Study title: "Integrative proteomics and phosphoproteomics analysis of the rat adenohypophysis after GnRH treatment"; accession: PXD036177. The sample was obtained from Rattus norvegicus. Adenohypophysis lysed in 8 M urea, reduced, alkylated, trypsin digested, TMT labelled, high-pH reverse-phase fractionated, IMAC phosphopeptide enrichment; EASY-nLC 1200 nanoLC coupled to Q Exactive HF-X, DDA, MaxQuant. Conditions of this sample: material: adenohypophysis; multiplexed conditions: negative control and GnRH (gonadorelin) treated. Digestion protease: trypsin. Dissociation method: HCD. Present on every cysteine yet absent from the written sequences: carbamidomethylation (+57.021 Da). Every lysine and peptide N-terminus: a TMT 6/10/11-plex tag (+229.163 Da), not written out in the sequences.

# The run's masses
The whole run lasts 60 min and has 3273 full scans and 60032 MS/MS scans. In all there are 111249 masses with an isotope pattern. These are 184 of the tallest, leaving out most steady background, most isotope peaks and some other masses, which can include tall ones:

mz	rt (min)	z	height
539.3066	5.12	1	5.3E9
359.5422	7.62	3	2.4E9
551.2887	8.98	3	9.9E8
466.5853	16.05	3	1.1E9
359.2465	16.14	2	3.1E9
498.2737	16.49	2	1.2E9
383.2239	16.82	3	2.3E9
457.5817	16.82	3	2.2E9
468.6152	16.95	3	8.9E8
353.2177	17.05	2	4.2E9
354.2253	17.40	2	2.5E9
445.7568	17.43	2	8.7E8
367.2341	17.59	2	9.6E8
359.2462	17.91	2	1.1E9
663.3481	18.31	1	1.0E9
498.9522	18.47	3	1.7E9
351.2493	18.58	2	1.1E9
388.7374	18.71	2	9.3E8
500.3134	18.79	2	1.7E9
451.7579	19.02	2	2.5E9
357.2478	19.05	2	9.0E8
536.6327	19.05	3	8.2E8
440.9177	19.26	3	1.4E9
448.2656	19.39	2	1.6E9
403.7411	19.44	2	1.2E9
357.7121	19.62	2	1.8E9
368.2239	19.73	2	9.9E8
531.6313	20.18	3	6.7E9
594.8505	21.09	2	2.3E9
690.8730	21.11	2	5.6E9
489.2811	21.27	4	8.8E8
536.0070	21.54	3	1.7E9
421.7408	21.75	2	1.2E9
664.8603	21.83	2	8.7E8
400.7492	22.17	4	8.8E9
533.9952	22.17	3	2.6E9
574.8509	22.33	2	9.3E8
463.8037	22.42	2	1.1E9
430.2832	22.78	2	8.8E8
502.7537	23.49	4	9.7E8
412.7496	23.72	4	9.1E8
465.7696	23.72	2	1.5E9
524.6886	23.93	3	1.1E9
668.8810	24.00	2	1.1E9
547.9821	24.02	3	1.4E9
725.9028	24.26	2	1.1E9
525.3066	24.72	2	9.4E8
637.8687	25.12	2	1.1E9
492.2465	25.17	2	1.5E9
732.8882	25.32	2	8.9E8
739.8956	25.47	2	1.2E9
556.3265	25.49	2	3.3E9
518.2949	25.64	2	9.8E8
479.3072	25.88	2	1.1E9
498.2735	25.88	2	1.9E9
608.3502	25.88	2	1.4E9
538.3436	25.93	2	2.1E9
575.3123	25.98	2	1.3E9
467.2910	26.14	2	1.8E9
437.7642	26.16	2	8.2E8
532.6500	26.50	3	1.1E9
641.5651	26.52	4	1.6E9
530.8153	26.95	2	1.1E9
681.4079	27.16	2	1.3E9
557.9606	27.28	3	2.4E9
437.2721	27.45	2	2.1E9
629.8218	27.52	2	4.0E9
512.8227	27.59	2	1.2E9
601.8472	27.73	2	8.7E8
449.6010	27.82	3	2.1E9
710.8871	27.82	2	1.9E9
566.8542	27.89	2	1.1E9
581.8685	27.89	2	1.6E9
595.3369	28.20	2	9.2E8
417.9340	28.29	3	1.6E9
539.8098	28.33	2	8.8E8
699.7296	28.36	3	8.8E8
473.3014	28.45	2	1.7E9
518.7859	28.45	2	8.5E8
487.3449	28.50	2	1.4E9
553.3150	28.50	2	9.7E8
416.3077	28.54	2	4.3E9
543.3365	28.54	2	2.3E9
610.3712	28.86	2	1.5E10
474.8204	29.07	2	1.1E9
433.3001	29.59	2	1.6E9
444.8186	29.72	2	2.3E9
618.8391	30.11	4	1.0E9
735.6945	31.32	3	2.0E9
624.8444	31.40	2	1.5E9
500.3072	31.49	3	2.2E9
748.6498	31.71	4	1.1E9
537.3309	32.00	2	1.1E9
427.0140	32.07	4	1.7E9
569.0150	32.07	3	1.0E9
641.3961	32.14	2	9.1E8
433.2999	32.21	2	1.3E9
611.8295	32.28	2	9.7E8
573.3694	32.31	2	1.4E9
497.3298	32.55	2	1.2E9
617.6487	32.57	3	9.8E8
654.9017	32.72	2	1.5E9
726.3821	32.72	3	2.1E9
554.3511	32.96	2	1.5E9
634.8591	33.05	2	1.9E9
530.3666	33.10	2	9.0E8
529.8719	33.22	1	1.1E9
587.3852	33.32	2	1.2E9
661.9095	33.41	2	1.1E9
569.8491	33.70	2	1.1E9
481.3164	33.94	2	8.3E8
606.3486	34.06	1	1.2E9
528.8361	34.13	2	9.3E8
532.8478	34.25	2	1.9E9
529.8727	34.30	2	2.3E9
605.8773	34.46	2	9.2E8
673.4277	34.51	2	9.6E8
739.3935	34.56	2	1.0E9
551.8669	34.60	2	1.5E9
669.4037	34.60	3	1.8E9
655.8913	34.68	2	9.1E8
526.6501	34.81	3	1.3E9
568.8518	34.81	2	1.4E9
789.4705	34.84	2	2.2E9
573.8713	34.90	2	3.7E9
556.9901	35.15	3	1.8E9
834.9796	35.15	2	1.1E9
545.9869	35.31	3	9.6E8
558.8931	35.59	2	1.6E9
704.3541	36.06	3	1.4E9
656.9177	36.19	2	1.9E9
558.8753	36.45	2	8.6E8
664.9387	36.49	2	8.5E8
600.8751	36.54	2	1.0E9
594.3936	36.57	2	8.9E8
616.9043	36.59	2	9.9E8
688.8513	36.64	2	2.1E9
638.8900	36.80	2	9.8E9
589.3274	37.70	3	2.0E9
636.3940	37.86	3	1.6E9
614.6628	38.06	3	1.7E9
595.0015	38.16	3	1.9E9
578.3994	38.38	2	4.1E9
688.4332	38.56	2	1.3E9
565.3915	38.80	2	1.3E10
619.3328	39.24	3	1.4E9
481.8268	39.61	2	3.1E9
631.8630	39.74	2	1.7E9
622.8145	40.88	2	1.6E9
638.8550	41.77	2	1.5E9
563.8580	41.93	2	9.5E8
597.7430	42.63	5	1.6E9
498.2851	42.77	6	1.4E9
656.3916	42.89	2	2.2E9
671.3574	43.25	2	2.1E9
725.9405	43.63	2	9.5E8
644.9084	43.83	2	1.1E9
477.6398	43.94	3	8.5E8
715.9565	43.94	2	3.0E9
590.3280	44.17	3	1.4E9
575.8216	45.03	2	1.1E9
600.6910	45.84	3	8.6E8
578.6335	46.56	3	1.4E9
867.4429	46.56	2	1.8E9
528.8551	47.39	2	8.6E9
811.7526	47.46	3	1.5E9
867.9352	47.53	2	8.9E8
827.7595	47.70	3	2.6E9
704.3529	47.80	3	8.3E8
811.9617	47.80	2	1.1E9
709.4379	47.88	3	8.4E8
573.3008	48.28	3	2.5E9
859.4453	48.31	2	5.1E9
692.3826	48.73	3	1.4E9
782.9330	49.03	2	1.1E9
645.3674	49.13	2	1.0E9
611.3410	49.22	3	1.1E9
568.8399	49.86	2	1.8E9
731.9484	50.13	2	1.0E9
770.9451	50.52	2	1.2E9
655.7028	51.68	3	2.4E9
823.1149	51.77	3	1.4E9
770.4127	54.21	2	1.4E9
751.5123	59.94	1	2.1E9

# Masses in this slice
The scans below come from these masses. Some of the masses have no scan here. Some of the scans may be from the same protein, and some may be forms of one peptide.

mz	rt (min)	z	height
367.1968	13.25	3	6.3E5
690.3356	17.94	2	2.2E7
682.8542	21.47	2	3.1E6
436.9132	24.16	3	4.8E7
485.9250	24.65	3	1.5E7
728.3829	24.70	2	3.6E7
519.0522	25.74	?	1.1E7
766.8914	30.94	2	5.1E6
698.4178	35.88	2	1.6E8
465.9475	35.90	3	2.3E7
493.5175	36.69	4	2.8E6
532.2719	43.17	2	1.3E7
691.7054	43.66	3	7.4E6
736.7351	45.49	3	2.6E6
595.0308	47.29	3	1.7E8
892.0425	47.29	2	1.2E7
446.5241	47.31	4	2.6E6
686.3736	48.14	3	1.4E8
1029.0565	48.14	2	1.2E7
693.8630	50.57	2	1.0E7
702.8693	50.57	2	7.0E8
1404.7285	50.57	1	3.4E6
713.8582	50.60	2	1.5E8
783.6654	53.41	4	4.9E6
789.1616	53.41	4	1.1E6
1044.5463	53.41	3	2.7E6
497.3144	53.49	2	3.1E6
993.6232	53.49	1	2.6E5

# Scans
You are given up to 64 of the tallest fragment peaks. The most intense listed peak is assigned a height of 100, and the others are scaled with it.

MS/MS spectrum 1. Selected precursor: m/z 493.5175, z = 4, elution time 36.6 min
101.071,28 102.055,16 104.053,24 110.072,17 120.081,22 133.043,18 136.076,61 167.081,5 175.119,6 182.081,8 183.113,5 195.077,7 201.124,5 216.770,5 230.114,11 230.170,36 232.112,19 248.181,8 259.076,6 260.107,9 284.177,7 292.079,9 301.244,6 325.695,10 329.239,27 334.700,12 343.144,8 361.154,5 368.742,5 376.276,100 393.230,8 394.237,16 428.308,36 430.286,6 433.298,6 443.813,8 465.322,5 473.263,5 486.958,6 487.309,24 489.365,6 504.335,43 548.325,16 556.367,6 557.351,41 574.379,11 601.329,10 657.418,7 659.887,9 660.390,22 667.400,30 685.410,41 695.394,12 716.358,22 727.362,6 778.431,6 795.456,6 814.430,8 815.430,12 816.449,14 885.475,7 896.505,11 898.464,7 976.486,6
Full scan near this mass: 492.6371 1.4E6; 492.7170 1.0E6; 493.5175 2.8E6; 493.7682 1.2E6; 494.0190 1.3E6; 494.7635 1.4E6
Sequence: VVEQMCVTQYQK
Match confidence: 99%
Source protein: Major prion protein (Prnp, P13852)
Fragment annotation: 376.276 = y1, 136.076 = Imm-Y, 504.335 = y2, 685.410 = b4, 557.351 = b3, 428.308 = b2, 230.170 = whole tag, 667.400 = y3, 101.071 = Imm-Q, 329.239 = b1, 104.053 = Imm-M, 487.309 = y2-NH3, 232.112 = QM-CO internal, 133.043 = Imm-C(cam), 102.055 = Imm-E, 816.449 = b5, 896.505 = y5, 230.114 = TQ internal, 292.079 = MC internal, 260.107 = QM internal, 343.144 = CVT-H2O internal, 657.418 = a4, 778.431 = y4-NH3, 795.456 = y4, 301.244 = a1, 976.486 = b6, 183.113 = VT-H2O internal, 361.154 = CVT internal, 201.124 = VT internal

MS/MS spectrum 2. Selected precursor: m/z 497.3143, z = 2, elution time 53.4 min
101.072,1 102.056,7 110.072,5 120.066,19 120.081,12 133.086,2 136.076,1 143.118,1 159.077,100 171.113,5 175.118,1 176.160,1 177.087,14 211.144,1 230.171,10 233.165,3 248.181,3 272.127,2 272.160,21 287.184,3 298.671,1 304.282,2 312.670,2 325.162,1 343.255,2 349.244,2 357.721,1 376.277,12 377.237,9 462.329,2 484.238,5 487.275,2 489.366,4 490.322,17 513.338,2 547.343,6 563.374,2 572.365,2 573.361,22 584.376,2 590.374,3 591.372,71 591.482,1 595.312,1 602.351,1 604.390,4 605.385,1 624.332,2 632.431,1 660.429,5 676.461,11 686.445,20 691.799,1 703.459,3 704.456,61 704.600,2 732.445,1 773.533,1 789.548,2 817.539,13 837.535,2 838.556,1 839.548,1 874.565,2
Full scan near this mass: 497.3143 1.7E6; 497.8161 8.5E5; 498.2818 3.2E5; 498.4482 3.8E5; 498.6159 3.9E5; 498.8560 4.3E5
Sequence: FITILGT
Match confidence: 98%
Source protein: Annexin A5 (Anxa5, P14668)
Fragment annotation: 159.077 = y2-H2O, 591.372 = b3, 704.456 = b4, 573.361 = b3-H2O, 272.160 = y3-H2O, 686.445 = b4-H2O, 120.066 = y1, 490.322 = b2, 177.087 = y2, 817.539 = b5, 120.081 = Imm-F, 676.461 = a4, 230.171 = whole tag, 377.237 = b1, 102.056 = y1-H2O, 171.113 = LG internal, 874.565 = b6, 462.329 = a2, 563.374 = a3, 789.548 = a5, 349.244 = a1, 143.118 = LG-CO internal

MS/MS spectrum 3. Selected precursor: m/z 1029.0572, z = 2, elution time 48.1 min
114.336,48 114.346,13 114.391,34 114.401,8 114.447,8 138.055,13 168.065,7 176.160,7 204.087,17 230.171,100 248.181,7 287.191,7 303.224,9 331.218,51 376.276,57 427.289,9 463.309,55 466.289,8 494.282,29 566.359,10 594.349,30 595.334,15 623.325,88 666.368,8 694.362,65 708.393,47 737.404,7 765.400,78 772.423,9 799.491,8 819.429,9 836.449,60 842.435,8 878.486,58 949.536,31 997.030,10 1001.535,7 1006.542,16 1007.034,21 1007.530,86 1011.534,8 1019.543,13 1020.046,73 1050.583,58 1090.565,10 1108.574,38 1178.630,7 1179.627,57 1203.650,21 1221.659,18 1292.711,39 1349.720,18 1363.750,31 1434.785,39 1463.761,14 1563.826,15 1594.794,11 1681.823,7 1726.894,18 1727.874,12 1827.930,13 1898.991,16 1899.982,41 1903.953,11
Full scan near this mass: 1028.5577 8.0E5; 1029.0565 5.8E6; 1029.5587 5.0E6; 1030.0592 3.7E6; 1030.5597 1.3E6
Sequence: TYEAALETIQNMSK
Match confidence: 99%
Source protein: 26S proteasome non-ATPase regulatory subunit 11 (Psmd11, F1LMZ8)
Fragment annotation: 230.171 = whole tag, 623.325 = b3, 1007.530 = b7, 765.400 = b5, 1020.046 = prec-H2O++, 694.362 = b4, 836.449 = y5, 878.486 = b6, 1050.583 = y7, 1179.627 = y8, 376.276 = y1, 463.309 = y2, 331.218 = b1, 708.393 = y4, 1434.785 = y11, 1292.711 = y9, 1108.574 = b8, 1363.750 = y10, 949.536 = y6, 594.349 = y3, 494.282 = b2, 1203.650 = b9-H2O, 1349.720 = b10, 1726.894 = y13, 1221.659 = b9, 1563.826 = y12, 595.334 = a3, 1463.761 = b11, 1594.794 = b12, 1090.565 = b8-H2O, 303.224 = a1, 819.429 = y5-NH3, 466.289 = a2, 666.368 = a4, 737.404 = a5, 1681.823 = b13

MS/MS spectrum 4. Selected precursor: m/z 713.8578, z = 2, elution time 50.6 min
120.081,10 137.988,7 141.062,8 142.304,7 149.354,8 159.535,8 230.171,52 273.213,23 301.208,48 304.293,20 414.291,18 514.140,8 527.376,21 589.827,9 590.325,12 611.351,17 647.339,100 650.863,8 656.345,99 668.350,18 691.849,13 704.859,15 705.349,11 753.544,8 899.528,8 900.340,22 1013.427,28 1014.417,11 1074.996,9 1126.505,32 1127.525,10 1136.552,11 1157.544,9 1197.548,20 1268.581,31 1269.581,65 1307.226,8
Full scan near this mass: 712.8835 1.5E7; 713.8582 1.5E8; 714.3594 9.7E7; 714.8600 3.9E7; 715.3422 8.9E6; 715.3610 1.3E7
Sequence: ALLLLCGGEDD plus a sodium ion in place of a proton (+21.982 Da), site not determined
Match confidence: 90%
Source protein: Annexin A5 (Anxa5, P14668)
Fragment annotation: 230.171 = whole tag, 301.208 = b1, 1126.505 = y10, 1013.427 = y9, 273.213 = a1, 900.340 = y8, 527.376 = b3, 414.291 = b2, 704.859 = prec-H2O++, 705.349 = prec-NH3++, 514.140 = y5, 753.544 = b5

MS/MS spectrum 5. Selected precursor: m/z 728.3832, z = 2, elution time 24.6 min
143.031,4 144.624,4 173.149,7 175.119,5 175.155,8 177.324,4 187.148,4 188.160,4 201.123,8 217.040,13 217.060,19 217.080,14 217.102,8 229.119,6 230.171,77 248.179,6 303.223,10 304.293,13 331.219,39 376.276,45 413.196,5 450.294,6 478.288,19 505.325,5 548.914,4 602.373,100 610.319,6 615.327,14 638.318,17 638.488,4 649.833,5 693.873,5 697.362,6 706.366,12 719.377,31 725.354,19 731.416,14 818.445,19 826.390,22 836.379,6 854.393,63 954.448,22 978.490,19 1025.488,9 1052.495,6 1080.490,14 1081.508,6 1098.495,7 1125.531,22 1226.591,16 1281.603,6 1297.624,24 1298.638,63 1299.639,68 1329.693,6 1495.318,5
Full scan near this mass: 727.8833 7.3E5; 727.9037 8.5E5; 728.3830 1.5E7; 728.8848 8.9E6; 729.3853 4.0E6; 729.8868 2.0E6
Sequence: TFCSEPEK
Match confidence: 99%
Source protein: Ceruloplasmin (Cp, P13635)
Fragment annotation: 602.373 = y3, 230.171 = whole tag, 854.393 = b5, 376.276 = y1, 331.219 = b1, 719.377 = prec-H2O++, 725.354 = b4, 818.445 = y5, 478.288 = b2, 638.318 = b3, 1080.490 = b7, 731.416 = y4, 303.223 = a1, 610.319 = a3, 836.379 = b5-H2O, 450.294 = a2, 1052.495 = a7, 505.325 = y2

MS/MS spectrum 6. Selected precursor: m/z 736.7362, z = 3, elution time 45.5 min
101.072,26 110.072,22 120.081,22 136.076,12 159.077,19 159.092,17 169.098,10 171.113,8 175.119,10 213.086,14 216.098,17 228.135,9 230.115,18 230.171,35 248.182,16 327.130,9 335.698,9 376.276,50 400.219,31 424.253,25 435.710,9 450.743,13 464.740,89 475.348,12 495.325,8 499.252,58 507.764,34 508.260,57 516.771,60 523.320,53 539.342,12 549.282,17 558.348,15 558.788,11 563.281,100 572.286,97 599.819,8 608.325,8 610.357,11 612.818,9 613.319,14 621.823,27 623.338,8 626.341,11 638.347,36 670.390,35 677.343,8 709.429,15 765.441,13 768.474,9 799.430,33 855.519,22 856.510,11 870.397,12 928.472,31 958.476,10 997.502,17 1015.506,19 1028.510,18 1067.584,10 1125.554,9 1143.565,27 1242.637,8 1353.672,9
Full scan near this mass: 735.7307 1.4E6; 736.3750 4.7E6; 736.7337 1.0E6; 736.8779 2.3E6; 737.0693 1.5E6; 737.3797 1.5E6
Sequence: ALSGPLSPDISSLDLSHNR
Match confidence: 90%
Source protein: Leucine-rich repeats and immunoglobulin-like domains protein 2 (Lrig2, D3ZQV2)
Fragment annotation: 230.171 = whole tag, 110.072 = Imm-H, 855.519 = b7, 1028.510 = y9, 558.348 = b4, 626.341 = y5, 175.119 = y1, 1067.584 = b9, 768.474 = b6, 1353.672 = y12, 677.343 = y12++, 608.325 = y5-H2O

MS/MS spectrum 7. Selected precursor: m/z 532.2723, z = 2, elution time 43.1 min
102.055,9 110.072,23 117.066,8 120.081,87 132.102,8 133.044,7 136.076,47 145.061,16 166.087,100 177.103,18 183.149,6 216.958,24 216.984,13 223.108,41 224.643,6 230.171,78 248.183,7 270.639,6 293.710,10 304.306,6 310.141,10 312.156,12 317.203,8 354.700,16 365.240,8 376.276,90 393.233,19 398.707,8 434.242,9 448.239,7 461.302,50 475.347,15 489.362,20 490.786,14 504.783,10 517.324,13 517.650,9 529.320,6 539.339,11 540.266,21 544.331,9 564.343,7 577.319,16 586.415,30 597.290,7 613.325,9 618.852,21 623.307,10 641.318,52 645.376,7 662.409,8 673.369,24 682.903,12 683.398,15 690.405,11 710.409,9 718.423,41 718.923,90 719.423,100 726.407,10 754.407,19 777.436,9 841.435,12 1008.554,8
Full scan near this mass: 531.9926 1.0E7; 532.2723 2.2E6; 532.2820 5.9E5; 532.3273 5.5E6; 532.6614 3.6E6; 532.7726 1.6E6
Sequence: YM[+15.9949]TISGF
Match confidence: 99%
Source protein: Annexin A5 (Anxa5, P14668)
Fragment annotation: 166.087 = y1, 120.081 = Imm-F, 230.171 = whole tag, 641.318 = b3, 136.076 = Imm-Y, 223.108 = y2, 540.266 = b2, 754.407 = b4, 393.233 = b1, 577.319 = b3-CH4SO, 841.435 = b5, 690.405 = b4-CH4SO, 623.307 = b3-H2O, 726.407 = a4, 310.141 = y3, 777.436 = b5-CH4SO, 613.325 = a3, 365.240 = a1

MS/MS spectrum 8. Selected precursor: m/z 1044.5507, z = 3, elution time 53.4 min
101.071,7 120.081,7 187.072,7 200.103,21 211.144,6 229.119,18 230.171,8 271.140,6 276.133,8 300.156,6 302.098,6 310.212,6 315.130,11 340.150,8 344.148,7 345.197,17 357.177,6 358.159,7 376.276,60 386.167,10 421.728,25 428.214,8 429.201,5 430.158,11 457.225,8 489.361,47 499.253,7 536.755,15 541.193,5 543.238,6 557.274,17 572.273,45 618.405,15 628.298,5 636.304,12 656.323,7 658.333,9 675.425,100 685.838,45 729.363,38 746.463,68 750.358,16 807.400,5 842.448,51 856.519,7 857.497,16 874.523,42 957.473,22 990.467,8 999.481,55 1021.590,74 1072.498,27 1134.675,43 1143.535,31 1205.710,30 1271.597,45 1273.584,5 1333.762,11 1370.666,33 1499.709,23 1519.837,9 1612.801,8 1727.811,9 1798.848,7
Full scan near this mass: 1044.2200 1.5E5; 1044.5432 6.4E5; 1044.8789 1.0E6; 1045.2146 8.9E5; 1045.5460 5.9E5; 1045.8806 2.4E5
Sequence: DPDTAIDDAQVELDAQALFQAGELK
Match confidence: 99%
Source protein: Annexin A5 (Anxa5, P14668)
Fragment annotation: 675.425 = y4, 1021.590 = y7, 746.463 = y5, 376.276 = y1, 842.448 = b6, 489.361 = y2, 1271.597 = b10, 1134.675 = y8, 874.523 = y6, 729.363 = b5, 1370.666 = b11, 1143.535 = b9, 1205.710 = y9, 1072.498 = b8, 1499.709 = b12, 957.473 = b7, 200.103 = AQ internal, 229.119 = ID internal, 345.197 = b1, 557.274 = b3, 857.497 = y6-NH3, 618.405 = y3, 1333.762 = y10, 430.158 = DDAQ internal, 315.130 = DAQ internal, 386.167 = DAQA internal, 1519.837 = y12, 1727.811 = b14, 1612.801 = b13, 230.171 = whole tag, 340.150 = ELD-H2O internal, 276.133 = FQ internal, 428.214 = AQVE internal, 101.071 = Imm-Q, 187.072 = DA internal, 120.081 = Imm-F, 358.159 = ELD internal, 1798.848 = b15, 344.148 = IDD internal, 357.177 = QVE internal, 271.140 = AQA internal, 302.098 = DDA internal, 300.156 = AID internal, 429.201 = ELDA internal

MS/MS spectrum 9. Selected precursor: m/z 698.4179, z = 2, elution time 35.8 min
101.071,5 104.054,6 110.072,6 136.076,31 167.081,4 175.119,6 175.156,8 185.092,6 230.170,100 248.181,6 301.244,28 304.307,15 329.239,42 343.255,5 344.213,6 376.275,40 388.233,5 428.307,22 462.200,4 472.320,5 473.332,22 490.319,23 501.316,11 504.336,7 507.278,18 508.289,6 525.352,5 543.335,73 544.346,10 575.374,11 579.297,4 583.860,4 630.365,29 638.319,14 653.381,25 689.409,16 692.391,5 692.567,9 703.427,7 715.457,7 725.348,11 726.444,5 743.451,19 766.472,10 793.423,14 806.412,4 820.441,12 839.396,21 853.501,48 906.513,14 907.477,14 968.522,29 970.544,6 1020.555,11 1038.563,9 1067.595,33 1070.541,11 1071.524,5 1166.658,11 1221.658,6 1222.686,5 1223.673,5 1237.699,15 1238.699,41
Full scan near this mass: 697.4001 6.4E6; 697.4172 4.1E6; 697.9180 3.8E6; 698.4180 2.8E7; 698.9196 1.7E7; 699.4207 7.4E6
Sequence: VVDSLYNK
Match confidence: 99%
Source protein: 26S proteasome non-ATPase regulatory subunit 11 (Psmd11, F1LMZ8)
Fragment annotation: 230.170 = whole tag, 543.335 = b3, 853.501 = y5, 329.239 = b1, 376.275 = y1, 1067.595 = y7, 136.076 = Imm-Y, 630.365 = b4, 968.522 = y6, 301.244 = a1, 653.381 = y3, 490.319 = y2, 428.307 = b2, 743.451 = b5, 689.409 = prec-H2O++, 906.513 = b6, 1020.555 = b7, 766.472 = y4, 715.457 = a5
Further peaks fit a co-eluting peptide: NYMSNPSYNYEIVNR/3 at m/z 698.34, with 175.119 = y1, 388.233 = y3, 501.316 = y4, 507.278 = b2, 638.319 = b3, 725.348 = b4, 793.423 = y6, 839.396 = b5

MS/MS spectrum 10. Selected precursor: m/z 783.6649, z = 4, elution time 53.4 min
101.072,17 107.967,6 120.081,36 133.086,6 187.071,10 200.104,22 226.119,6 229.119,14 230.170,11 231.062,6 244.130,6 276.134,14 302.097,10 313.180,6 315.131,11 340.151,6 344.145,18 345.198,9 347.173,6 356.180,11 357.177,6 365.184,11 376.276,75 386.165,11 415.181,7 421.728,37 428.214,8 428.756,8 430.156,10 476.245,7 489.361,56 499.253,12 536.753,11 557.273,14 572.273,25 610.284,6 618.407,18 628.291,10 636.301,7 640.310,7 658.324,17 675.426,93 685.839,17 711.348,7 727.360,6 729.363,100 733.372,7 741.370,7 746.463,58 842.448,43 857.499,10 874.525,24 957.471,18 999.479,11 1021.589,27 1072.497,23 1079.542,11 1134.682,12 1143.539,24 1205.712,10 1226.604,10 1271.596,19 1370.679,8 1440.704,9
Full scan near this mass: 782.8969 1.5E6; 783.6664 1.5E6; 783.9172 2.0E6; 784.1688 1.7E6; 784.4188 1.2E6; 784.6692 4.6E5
The same neutral mass as scan 8, at another charge and at about the same time. Recurring here: that scan's y2, y3, y4, y5, y6, y7, y8 and y9.
Sequence: DPDTAIDDAQVELDAQALFQAGELK
Match confidence: 99%
Source protein: Annexin A5 (Anxa5, P14668)
Fragment annotation: 729.363 = b5, 675.426 = y4, 376.276 = y1, 746.463 = y5, 489.361 = y2, 842.448 = b6, 120.081 = Imm-F, 1021.589 = y7, 1143.539 = b9, 874.525 = y6, 1072.497 = b8, 200.104 = AQ internal, 1271.596 = b10, 957.471 = b7, 618.407 = y3, 344.145 = IDD internal, 658.324 = b4, 101.072 = Imm-Q, 276.134 = FQ internal, 557.273 = b3, 229.119 = ID internal, 1134.682 = y8, 315.131 = DAQ internal, 230.170 = whole tag, 386.165 = DAQA internal, 1205.712 = y9, 187.071 = DA internal, 430.156 = DDAQ internal, 857.499 = y6-NH3, 302.097 = DDA internal, 345.198 = b1, 428.756 = y6-H2O++, 428.214 = AQVE internal, 1370.679 = b11, 415.181 = AIDD internal, 711.348 = b5-H2O, 640.310 = b4-H2O, 357.177 = QVE internal, 347.173 = FQA internal, 231.062 = DD internal

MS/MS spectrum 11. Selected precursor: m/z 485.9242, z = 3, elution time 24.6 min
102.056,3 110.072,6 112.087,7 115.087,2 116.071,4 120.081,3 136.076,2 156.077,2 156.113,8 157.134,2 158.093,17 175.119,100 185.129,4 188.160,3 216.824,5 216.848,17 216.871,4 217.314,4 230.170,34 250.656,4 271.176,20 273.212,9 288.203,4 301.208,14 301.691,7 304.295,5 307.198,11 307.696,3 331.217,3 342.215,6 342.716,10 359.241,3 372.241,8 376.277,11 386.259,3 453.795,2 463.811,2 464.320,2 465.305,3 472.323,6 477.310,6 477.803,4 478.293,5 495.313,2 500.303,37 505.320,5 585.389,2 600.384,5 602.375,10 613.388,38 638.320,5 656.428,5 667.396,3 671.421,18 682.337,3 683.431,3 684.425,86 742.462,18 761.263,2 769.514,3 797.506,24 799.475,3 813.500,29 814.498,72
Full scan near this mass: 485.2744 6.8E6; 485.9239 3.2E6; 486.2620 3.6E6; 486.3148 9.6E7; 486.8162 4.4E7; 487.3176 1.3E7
The same neutral mass as scan 5, in a different charge state and at about the same time. Recurring here: that scan's b1, b2, b3, y1, y2 and y3.
Sequence: TFCSEPEK
Match confidence: 90%
Source protein: Ceruloplasmin (Cp, P13635)
Fragment annotation: 230.170 = whole tag, 376.277 = y1, 602.375 = y3, 301.691 = y3++, 478.293 = b2, 638.320 = b3, 505.320 = y2, 331.217 = b1, 102.056 = Imm-E, 120.081 = Imm-F

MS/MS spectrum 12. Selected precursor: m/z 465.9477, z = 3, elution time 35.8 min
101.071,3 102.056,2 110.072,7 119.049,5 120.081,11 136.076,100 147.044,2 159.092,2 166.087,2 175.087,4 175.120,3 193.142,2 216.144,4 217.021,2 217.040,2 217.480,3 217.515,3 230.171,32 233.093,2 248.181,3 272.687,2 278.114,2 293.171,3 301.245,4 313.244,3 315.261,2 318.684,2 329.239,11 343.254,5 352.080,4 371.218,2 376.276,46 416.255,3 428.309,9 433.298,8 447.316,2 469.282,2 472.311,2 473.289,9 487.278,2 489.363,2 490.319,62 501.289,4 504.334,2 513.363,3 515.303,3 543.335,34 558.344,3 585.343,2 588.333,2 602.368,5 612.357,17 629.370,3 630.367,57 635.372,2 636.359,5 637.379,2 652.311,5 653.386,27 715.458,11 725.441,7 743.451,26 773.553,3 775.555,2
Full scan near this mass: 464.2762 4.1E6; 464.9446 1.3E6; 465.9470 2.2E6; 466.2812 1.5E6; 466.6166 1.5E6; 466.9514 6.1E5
The same neutral mass as scan 9, at another charge and at about the same time. The peaks in common include scan 9's b1, b2, b3, b4, b5, y1, y2 and y3.
Sequence: VVDSLYNK
Match confidence: 99%
Source protein: 26S proteasome non-ATPase regulatory subunit 11 (Psmd11, F1LMZ8)
Fragment annotation: 136.076 = Imm-Y, 490.319 = y2, 630.367 = b4, 376.276 = y1, 543.335 = b3, 230.171 = whole tag, 653.386 = y3, 743.451 = b5, 612.357 = b4-H2O, 715.458 = a5, 329.239 = b1, 428.309 = b2, 473.289 = y2-NH3, 725.441 = b5-H2O, 602.368 = a4, 636.359 = y3-NH3, 301.245 = a1, 318.684 = y3-NH3++, 635.372 = y3-H2O, 278.114 = YN internal, 472.311 = y2-H2O

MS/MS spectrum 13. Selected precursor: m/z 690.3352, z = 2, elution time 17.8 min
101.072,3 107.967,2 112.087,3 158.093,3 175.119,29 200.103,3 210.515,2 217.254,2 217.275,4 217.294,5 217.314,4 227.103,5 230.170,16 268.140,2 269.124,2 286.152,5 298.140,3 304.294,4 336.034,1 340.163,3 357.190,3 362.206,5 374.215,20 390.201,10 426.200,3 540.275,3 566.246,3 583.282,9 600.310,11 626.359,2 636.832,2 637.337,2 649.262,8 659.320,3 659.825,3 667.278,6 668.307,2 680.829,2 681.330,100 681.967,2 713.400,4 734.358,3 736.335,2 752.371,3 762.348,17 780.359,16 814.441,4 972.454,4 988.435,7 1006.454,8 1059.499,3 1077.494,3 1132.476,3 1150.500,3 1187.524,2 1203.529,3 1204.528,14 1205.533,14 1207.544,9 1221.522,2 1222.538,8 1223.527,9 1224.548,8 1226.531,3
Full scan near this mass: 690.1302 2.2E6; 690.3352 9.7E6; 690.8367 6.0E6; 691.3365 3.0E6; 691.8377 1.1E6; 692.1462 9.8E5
Sequence: none found

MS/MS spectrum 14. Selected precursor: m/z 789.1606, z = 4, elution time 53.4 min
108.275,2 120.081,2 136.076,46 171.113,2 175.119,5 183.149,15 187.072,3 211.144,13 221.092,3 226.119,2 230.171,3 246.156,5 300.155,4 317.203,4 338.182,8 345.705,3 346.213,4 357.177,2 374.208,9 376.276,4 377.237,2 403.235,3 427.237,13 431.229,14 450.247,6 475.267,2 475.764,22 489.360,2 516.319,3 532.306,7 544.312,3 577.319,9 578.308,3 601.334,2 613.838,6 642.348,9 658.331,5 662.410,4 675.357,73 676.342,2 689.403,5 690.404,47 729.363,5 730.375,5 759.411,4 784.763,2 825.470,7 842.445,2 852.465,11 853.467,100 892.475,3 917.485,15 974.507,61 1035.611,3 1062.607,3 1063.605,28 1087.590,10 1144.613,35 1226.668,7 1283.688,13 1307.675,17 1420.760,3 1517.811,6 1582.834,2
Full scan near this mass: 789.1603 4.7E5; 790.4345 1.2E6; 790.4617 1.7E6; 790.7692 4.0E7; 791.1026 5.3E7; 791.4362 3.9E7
Sequence: DPDTAIDDAQVELDAQALFQAGELK, carrying a sodium ion in place of a proton (+21.982 Da) at an undetermined site
Match confidence: 25%
Source protein: Annexin A5 (Anxa5, P14668), if the peptide is right
Fragment annotation: 658.331 = b4, 729.363 = b5, 317.203 = a1, 376.276 = y1, 892.475 = y14++, 230.171 = whole tag, 120.081 = Imm-F, 489.360 = y2, 842.445 = b6

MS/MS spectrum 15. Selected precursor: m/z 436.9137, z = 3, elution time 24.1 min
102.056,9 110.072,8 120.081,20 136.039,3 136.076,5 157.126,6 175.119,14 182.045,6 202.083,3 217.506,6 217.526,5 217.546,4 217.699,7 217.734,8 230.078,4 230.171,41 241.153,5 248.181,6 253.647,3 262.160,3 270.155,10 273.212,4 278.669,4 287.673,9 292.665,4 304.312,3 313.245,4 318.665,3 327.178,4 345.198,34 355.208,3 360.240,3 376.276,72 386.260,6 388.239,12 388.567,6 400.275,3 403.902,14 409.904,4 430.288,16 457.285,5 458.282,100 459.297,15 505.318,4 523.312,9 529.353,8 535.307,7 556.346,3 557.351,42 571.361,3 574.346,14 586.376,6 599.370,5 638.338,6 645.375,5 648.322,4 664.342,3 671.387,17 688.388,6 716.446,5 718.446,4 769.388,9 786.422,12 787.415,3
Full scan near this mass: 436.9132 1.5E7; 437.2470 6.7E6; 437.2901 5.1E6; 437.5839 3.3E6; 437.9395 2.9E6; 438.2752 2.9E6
Sequence: DLVNDM[+15.9949]K
Match confidence: 99%
Source protein: Annexin A5 (Anxa5, P14668)
Fragment annotation: 458.282 = b2, 376.276 = y1, 557.351 = b3, 230.171 = whole tag, 345.198 = b1, 671.387 = b4, 430.288 = a2, 786.422 = b5, 523.312 = y2, 769.388 = b5-NH3, 529.353 = a3, 638.338 = y3, 688.388 = y4-CH4SO, 230.078 = ND internal, 262.160 = y2++, 253.647 = y2-NH3++, 202.083 = ND-CO internal

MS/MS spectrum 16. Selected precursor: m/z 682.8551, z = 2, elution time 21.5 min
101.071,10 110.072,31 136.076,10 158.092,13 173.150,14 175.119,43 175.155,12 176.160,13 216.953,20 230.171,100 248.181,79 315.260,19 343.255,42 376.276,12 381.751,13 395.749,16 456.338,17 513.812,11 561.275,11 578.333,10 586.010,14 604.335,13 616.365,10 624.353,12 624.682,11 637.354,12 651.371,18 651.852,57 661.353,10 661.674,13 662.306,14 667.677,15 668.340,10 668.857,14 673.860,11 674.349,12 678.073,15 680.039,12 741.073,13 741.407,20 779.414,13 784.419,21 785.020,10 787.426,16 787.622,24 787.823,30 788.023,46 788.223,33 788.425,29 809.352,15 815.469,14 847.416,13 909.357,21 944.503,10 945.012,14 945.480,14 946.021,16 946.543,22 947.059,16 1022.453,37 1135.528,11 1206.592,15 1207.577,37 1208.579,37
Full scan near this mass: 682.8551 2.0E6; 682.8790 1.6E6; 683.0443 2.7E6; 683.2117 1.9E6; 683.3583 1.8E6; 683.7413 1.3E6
Sequence: IICAQQCSR
Match confidence: 99%
Source protein: Receptor protein-tyrosine kinase (Egfr, A0ABK0LZB0)
Fragment annotation: 230.171 = whole tag, 175.119 = y1, 343.255 = b1, 1022.453 = y8, 315.260 = a1, 456.338 = b2, 815.469 = b5, 158.092 = y1-NH3, 616.365 = b3, 101.071 = Imm-Q

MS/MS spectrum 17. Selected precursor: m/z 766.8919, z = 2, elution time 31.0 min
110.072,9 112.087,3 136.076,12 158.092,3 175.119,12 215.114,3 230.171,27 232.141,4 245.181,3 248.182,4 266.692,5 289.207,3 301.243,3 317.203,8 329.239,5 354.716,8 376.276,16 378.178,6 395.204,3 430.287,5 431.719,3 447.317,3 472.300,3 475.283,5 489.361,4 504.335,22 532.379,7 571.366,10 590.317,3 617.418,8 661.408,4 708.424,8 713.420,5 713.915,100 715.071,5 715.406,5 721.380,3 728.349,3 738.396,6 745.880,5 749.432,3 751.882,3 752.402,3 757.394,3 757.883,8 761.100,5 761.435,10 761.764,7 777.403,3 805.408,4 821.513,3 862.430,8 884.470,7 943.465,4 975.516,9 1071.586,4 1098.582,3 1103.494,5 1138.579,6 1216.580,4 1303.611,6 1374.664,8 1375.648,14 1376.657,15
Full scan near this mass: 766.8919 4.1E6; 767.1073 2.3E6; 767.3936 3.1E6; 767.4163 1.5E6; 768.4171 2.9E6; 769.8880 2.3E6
Sequence: SLCSQGLYYGR
Match confidence: 99%
Source protein: Ribosomal oxygenase 2 (Riox2, Q8CFC1)
Fragment annotation: 230.171 = whole tag, 136.076 = Imm-Y, 175.119 = y1, 975.516 = b7, 862.430 = b6, 757.883 = prec-H2O++, 317.203 = b1, 378.178 = y3-NH3, 1138.579 = b8, 430.287 = b2, 1103.494 = y9, 1216.580 = y10, 232.141 = y2, 805.408 = b5, 943.465 = y8, 590.317 = b3, 112.087 = Imm-R-NH3, 215.114 = y2-NH3, 289.207 = a1, 395.204 = y3, 158.092 = y1-NH3

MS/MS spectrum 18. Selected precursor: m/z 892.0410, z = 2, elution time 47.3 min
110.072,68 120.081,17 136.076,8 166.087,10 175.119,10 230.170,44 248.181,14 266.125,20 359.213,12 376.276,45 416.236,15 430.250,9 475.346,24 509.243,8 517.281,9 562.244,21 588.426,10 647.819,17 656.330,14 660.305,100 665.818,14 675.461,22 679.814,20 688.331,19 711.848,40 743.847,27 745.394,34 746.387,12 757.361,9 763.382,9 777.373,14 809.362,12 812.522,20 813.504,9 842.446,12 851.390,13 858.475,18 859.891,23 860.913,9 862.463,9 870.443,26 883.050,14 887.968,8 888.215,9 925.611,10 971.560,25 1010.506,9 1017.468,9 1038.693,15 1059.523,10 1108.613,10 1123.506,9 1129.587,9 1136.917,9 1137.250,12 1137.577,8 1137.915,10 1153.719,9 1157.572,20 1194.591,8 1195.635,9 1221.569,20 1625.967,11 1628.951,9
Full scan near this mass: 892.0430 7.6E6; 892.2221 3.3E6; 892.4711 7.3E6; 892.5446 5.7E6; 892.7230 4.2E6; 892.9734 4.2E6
Sequence: EASIDILHSIVK
Match confidence: 99%
Source protein: 26S proteasome non-ATPase regulatory subunit 11 (Psmd11, F1LMZ8)
Fragment annotation: 110.072 = Imm-H, 376.276 = y1, 230.170 = whole tag, 745.394 = b5, 971.560 = b7, 475.346 = y2, 675.461 = y4, 812.522 = y5, 858.475 = b6, 1038.693 = y7, 883.050 = prec-H2O++, 359.213 = b1, 925.611 = y6, 588.426 = y3, 1108.613 = b8, 1153.719 = y8, 517.281 = b3, 430.250 = b2, 1195.635 = b9

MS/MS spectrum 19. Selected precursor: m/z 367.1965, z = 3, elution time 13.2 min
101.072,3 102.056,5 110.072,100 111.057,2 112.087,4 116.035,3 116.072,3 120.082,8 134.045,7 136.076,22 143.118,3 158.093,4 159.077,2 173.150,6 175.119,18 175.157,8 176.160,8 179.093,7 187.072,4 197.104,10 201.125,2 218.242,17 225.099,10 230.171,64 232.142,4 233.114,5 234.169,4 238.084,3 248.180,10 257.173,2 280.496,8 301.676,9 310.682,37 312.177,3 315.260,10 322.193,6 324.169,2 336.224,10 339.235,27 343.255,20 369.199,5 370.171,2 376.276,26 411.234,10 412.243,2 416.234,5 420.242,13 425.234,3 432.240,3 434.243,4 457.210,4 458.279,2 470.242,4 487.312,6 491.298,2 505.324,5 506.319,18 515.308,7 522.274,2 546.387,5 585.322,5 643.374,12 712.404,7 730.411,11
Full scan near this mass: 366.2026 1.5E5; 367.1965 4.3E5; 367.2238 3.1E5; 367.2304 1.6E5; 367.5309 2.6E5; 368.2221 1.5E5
Sequence: IYHSHVD
Match confidence: 98%
Source protein: Ceruloplasmin (Cp, P13635) (or a close relative)
Fragment annotation: 110.072 = Imm-H, 230.171 = whole tag, 136.076 = Imm-Y, 343.255 = b1, 506.319 = b2, 643.374 = b3, 730.411 = b4, 315.260 = a1, 712.404 = b4-H2O, 134.045 = y1, 322.193 = b3++, 233.114 = y2, 434.243 = b5++, 457.210 = y4, 116.035 = y1-H2O, 425.234 = b5-H2O++, 370.171 = y3, 324.169 = SHV internal

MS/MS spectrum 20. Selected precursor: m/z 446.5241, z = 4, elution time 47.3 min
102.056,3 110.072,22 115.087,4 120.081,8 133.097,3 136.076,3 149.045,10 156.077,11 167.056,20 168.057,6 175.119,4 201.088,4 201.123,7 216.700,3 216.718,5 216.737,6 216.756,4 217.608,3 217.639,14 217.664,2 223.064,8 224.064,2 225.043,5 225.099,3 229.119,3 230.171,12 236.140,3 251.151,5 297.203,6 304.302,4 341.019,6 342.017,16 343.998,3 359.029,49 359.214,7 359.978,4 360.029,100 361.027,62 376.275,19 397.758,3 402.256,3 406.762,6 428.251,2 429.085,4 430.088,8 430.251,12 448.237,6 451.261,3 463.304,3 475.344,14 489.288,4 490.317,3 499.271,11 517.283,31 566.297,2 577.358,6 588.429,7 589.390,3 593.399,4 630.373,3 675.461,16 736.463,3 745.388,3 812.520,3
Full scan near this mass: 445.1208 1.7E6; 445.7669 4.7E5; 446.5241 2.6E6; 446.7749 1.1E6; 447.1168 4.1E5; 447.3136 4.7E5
The same neutral mass as scan 18, at another charge and at about the same time. Shared peaks include that scan's b2, b3, b5, y1, y2, y3, y4 and y5.
Sequence: EASIDILHSIVK
Match confidence: 99%
Source protein: 26S proteasome non-ATPase regulatory subunit 11 (Psmd11, F1LMZ8)
Fragment annotation: 517.283 = b3, 110.072 = Imm-H, 376.275 = y1, 675.461 = y4, 475.344 = y2, 430.251 = b2, 230.171 = whole tag, 499.271 = b3-H2O, 359.214 = b1, 588.429 = y3, 406.762 = y5++, 577.358 = y8++, 489.288 = a3, 745.388 = b5, 402.256 = a2, 397.758 = y5-H2O++, 812.520 = y5, 463.304 = y6++, 630.373 = b4, 102.056 = Imm-E

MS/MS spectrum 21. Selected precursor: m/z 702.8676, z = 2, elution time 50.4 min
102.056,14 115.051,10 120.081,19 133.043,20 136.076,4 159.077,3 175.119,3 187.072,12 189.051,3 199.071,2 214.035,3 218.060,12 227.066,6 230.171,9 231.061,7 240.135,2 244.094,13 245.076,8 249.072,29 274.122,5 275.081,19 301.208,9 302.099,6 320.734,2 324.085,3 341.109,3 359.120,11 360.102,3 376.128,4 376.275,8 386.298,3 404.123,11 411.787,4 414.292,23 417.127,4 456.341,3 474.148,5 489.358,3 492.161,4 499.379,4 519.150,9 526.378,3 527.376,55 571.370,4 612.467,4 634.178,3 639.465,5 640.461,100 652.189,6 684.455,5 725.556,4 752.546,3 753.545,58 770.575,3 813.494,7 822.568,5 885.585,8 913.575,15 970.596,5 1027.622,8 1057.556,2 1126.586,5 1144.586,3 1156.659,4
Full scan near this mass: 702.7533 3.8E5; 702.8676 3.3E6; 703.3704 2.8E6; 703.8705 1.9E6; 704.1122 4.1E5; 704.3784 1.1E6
Compared with scan 4, the neutral mass is about 21.98 Da lighter. Shared peaks include that scan's b1, b2, b3 and b5. Moved by the same mass: scan 4's y5 to 492.161.
Sequence: ALLLLCGGEDD
Match confidence: 99%
Source protein: Annexin A5 (Anxa5, P14668)
Fragment annotation: 640.461 = b4, 753.545 = b5, 527.376 = b3, 249.072 = y2, 414.292 = b2, 133.043 = Imm-C(cam), 275.081 = CGG internal, 913.575 = b6, 102.056 = Imm-E, 244.094 = GGE internal, 218.060 = CG internal, 187.072 = GE internal, 404.123 = CGGE internal, 359.120 = GGED internal, 115.051 = GG internal, 230.171 = whole tag, 301.208 = b1, 245.076 = ED internal, 885.585 = a6, 1027.622 = b8, 231.061 = y2-H2O, 227.066 = ED-H2O internal, 302.099 = GED internal, 652.189 = y6, 970.596 = b7, 274.122 = LC internal, 474.148 = y5-H2O, 1156.659 = b9, 492.161 = y5, 499.379 = a3, 612.467 = a4, 417.127 = y4-H2O, 360.102 = y3-H2O, 386.298 = a2, 634.178 = y6-H2O, 159.077 = GE-CO internal

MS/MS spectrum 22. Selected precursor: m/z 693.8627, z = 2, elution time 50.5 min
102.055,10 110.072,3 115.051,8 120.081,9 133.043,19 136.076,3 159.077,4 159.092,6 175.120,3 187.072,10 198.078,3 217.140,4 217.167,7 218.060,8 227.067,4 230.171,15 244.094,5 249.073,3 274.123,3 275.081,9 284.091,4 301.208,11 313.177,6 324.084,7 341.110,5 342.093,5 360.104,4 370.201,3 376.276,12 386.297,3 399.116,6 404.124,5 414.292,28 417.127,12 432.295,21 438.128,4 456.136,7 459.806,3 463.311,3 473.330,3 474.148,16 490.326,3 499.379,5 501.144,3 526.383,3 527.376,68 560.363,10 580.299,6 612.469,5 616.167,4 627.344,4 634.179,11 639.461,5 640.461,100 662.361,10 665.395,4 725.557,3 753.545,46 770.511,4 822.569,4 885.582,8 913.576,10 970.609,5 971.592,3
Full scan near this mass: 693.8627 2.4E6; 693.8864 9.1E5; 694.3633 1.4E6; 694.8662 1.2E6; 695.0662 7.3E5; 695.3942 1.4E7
Compared with scan 21, this peptide measures about 18.01 Da lighter. Shared peaks include scan 21's b1, b2, b3, b4, b5, b6 and y2. Moved by the same mass: scan 21's y5 to 474.148, y6 to 634.179.
Sequence: ALLLLCGGE[-18.0106]DD
Match confidence: 70%
Could also be: ALLLLCGGED[-18.0106]D 15%
The peaks do not settle the modification site.
Source protein: Annexin A5 (Anxa5, P14668)
Fragment annotation (top candidate): 640.461 = b4, 527.376 = b3, 753.545 = b5, 414.292 = b2, 133.043 = Imm-C(cam), 474.148 = y5, 230.171 = whole tag, 417.127 = y4, 301.208 = b1, 634.179 = y6, 913.576 = b6, 275.081 = CGG internal, 218.060 = CG internal, 885.582 = a6, 115.051 = GG internal, 456.136 = y5-H2O, 399.116 = y4-H2O, 342.093 = y3-H2O, 341.110 = GGE[-18.0106]D internal, 499.379 = a3, 612.469 = a4, 616.167 = y6-H2O, 360.104 = y3, 284.091 = GE[-18.0106]D internal, 227.067 = E[-18.0106]D internal, 274.123 = LC internal, 249.073 = y2, 386.297 = a2

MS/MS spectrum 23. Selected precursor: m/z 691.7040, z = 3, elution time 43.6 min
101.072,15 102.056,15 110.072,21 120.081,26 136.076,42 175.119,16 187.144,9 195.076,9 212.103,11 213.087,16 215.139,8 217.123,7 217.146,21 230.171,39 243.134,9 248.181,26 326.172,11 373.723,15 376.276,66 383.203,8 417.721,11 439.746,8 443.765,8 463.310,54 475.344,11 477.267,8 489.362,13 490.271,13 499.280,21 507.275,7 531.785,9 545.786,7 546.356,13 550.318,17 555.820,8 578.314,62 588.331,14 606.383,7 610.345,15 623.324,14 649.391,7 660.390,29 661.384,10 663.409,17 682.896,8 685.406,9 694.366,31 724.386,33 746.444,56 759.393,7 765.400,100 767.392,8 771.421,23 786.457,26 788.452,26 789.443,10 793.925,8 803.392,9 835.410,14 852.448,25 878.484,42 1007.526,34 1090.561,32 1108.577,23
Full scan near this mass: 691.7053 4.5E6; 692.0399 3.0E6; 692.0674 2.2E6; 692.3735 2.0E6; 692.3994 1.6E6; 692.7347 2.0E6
Compared with scan 3, this peptide measures about 15.99 Da heavier. The peaks in common include that scan's b3, b4, b5, b6, b7, b8, y1 and y2. Shifted by that mass: that scan's y3 to 610.345, y4 to 724.386, y5 to 852.448.
Sequence: TYEAALETIQNM[+15.9949]SK
Match confidence: 99%
Source protein: 26S proteasome non-ATPase regulatory subunit 11 (Psmd11, F1LMZ8)
Fragment annotation: 765.400 = b5, 376.276 = y1, 463.310 = y2, 878.484 = b6, 136.076 = Imm-Y, 230.171 = whole tag, 1007.526 = b7, 724.386 = y4, 1090.561 = b8-H2O, 694.366 = b4, 660.390 = y4-CH4SO, 788.452 = y5-CH4SO, 852.448 = y5, 1108.577 = b8, 102.056 = Imm-E, 101.072 = Imm-Q, 610.345 = y3, 623.324 = b3, 417.721 = y5-H2O++, 187.144 = TI-CO internal, 243.134 = LE internal, 215.139 = TI internal

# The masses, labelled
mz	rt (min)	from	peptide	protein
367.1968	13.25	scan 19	IYHSHVD	Cp (or a close relative)
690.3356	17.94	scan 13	no label	-
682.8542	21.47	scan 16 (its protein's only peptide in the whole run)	IICAQQCSR	Egfr (rests on one peptide)
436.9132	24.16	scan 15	DLVNDM[+15.9949]K	Anxa5
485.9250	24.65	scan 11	TFCSEPEK	Cp
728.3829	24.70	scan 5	TFCSEPEK	Cp
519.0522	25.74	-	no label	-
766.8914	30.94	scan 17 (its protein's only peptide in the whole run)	SLCSQGLYYGR	Riox2 (rests on one peptide)
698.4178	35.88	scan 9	VVDSLYNK	Psmd11
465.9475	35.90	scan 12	VVDSLYNK	Psmd11
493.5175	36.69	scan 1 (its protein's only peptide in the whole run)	VVEQMCVTQYQK	Prnp (rests on one peptide)
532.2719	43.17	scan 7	YM[+15.9949]TISGF	Anxa5
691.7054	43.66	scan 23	TYEAALETIQNM[+15.9949]SK	Psmd11
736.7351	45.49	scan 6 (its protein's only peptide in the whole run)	ALSGPLSPDISSLDLSHNR	Lrig2 (rests on one peptide)
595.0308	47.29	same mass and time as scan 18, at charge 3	EASIDILHSIVK	Psmd11
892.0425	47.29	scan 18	EASIDILHSIVK	Psmd11
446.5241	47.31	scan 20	EASIDILHSIVK	Psmd11
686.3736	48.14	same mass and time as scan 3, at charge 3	TYEAALETIQNMSK	Psmd11
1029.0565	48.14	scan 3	TYEAALETIQNMSK	Psmd11
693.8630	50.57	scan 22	ALLLLCGGE[-18.0106]DD (site uncertain)	Anxa5
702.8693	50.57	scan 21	ALLLLCGGEDD	Anxa5
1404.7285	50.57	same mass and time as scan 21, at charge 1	ALLLLCGGEDD	Anxa5
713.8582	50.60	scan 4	ALLLLCGGEDD and a sodium ion in place of a proton (+21.982 Da), position not fixed by the fragments	Anxa5
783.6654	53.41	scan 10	DPDTAIDDAQVELDAQALFQAGELK	Anxa5
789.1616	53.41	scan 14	DPDTAIDDAQVELDAQALFQAGELK, carrying a sodium ion in place of a proton (+21.982 Da) at an undetermined site (only a guess)	Anxa5, if the peptide is right
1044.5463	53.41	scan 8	DPDTAIDDAQVELDAQALFQAGELK	Anxa5
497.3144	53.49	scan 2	FITILGT	Anxa5
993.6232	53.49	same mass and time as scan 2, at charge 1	FITILGT	Anxa5

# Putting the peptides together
- Scans 2, 4, 7, 8, 10, 15, 21 and 22: 5 peptides of Annexin A5 (Anxa5, P14668). These scans cover residues 62-68, 160-184, 192-198, 211-217 and 309-319 of its 319 residues. Scan 14 may belong here too.
- Scans 3, 9, 12, 18, 20 and 23: 3 peptides of 26S proteasome non-ATPase regulatory subunit 11 (Psmd11, F1LMZ8). These scans cover residues 21-32 and 396-417 of its 422 residues.
- Scans 5, 11 and 19: 2 peptides of Ceruloplasmin (Cp, P13635). These scans cover residues 177-183 and 237-244 of its 1059 residues. 1 of the peptides could also come from a close relative.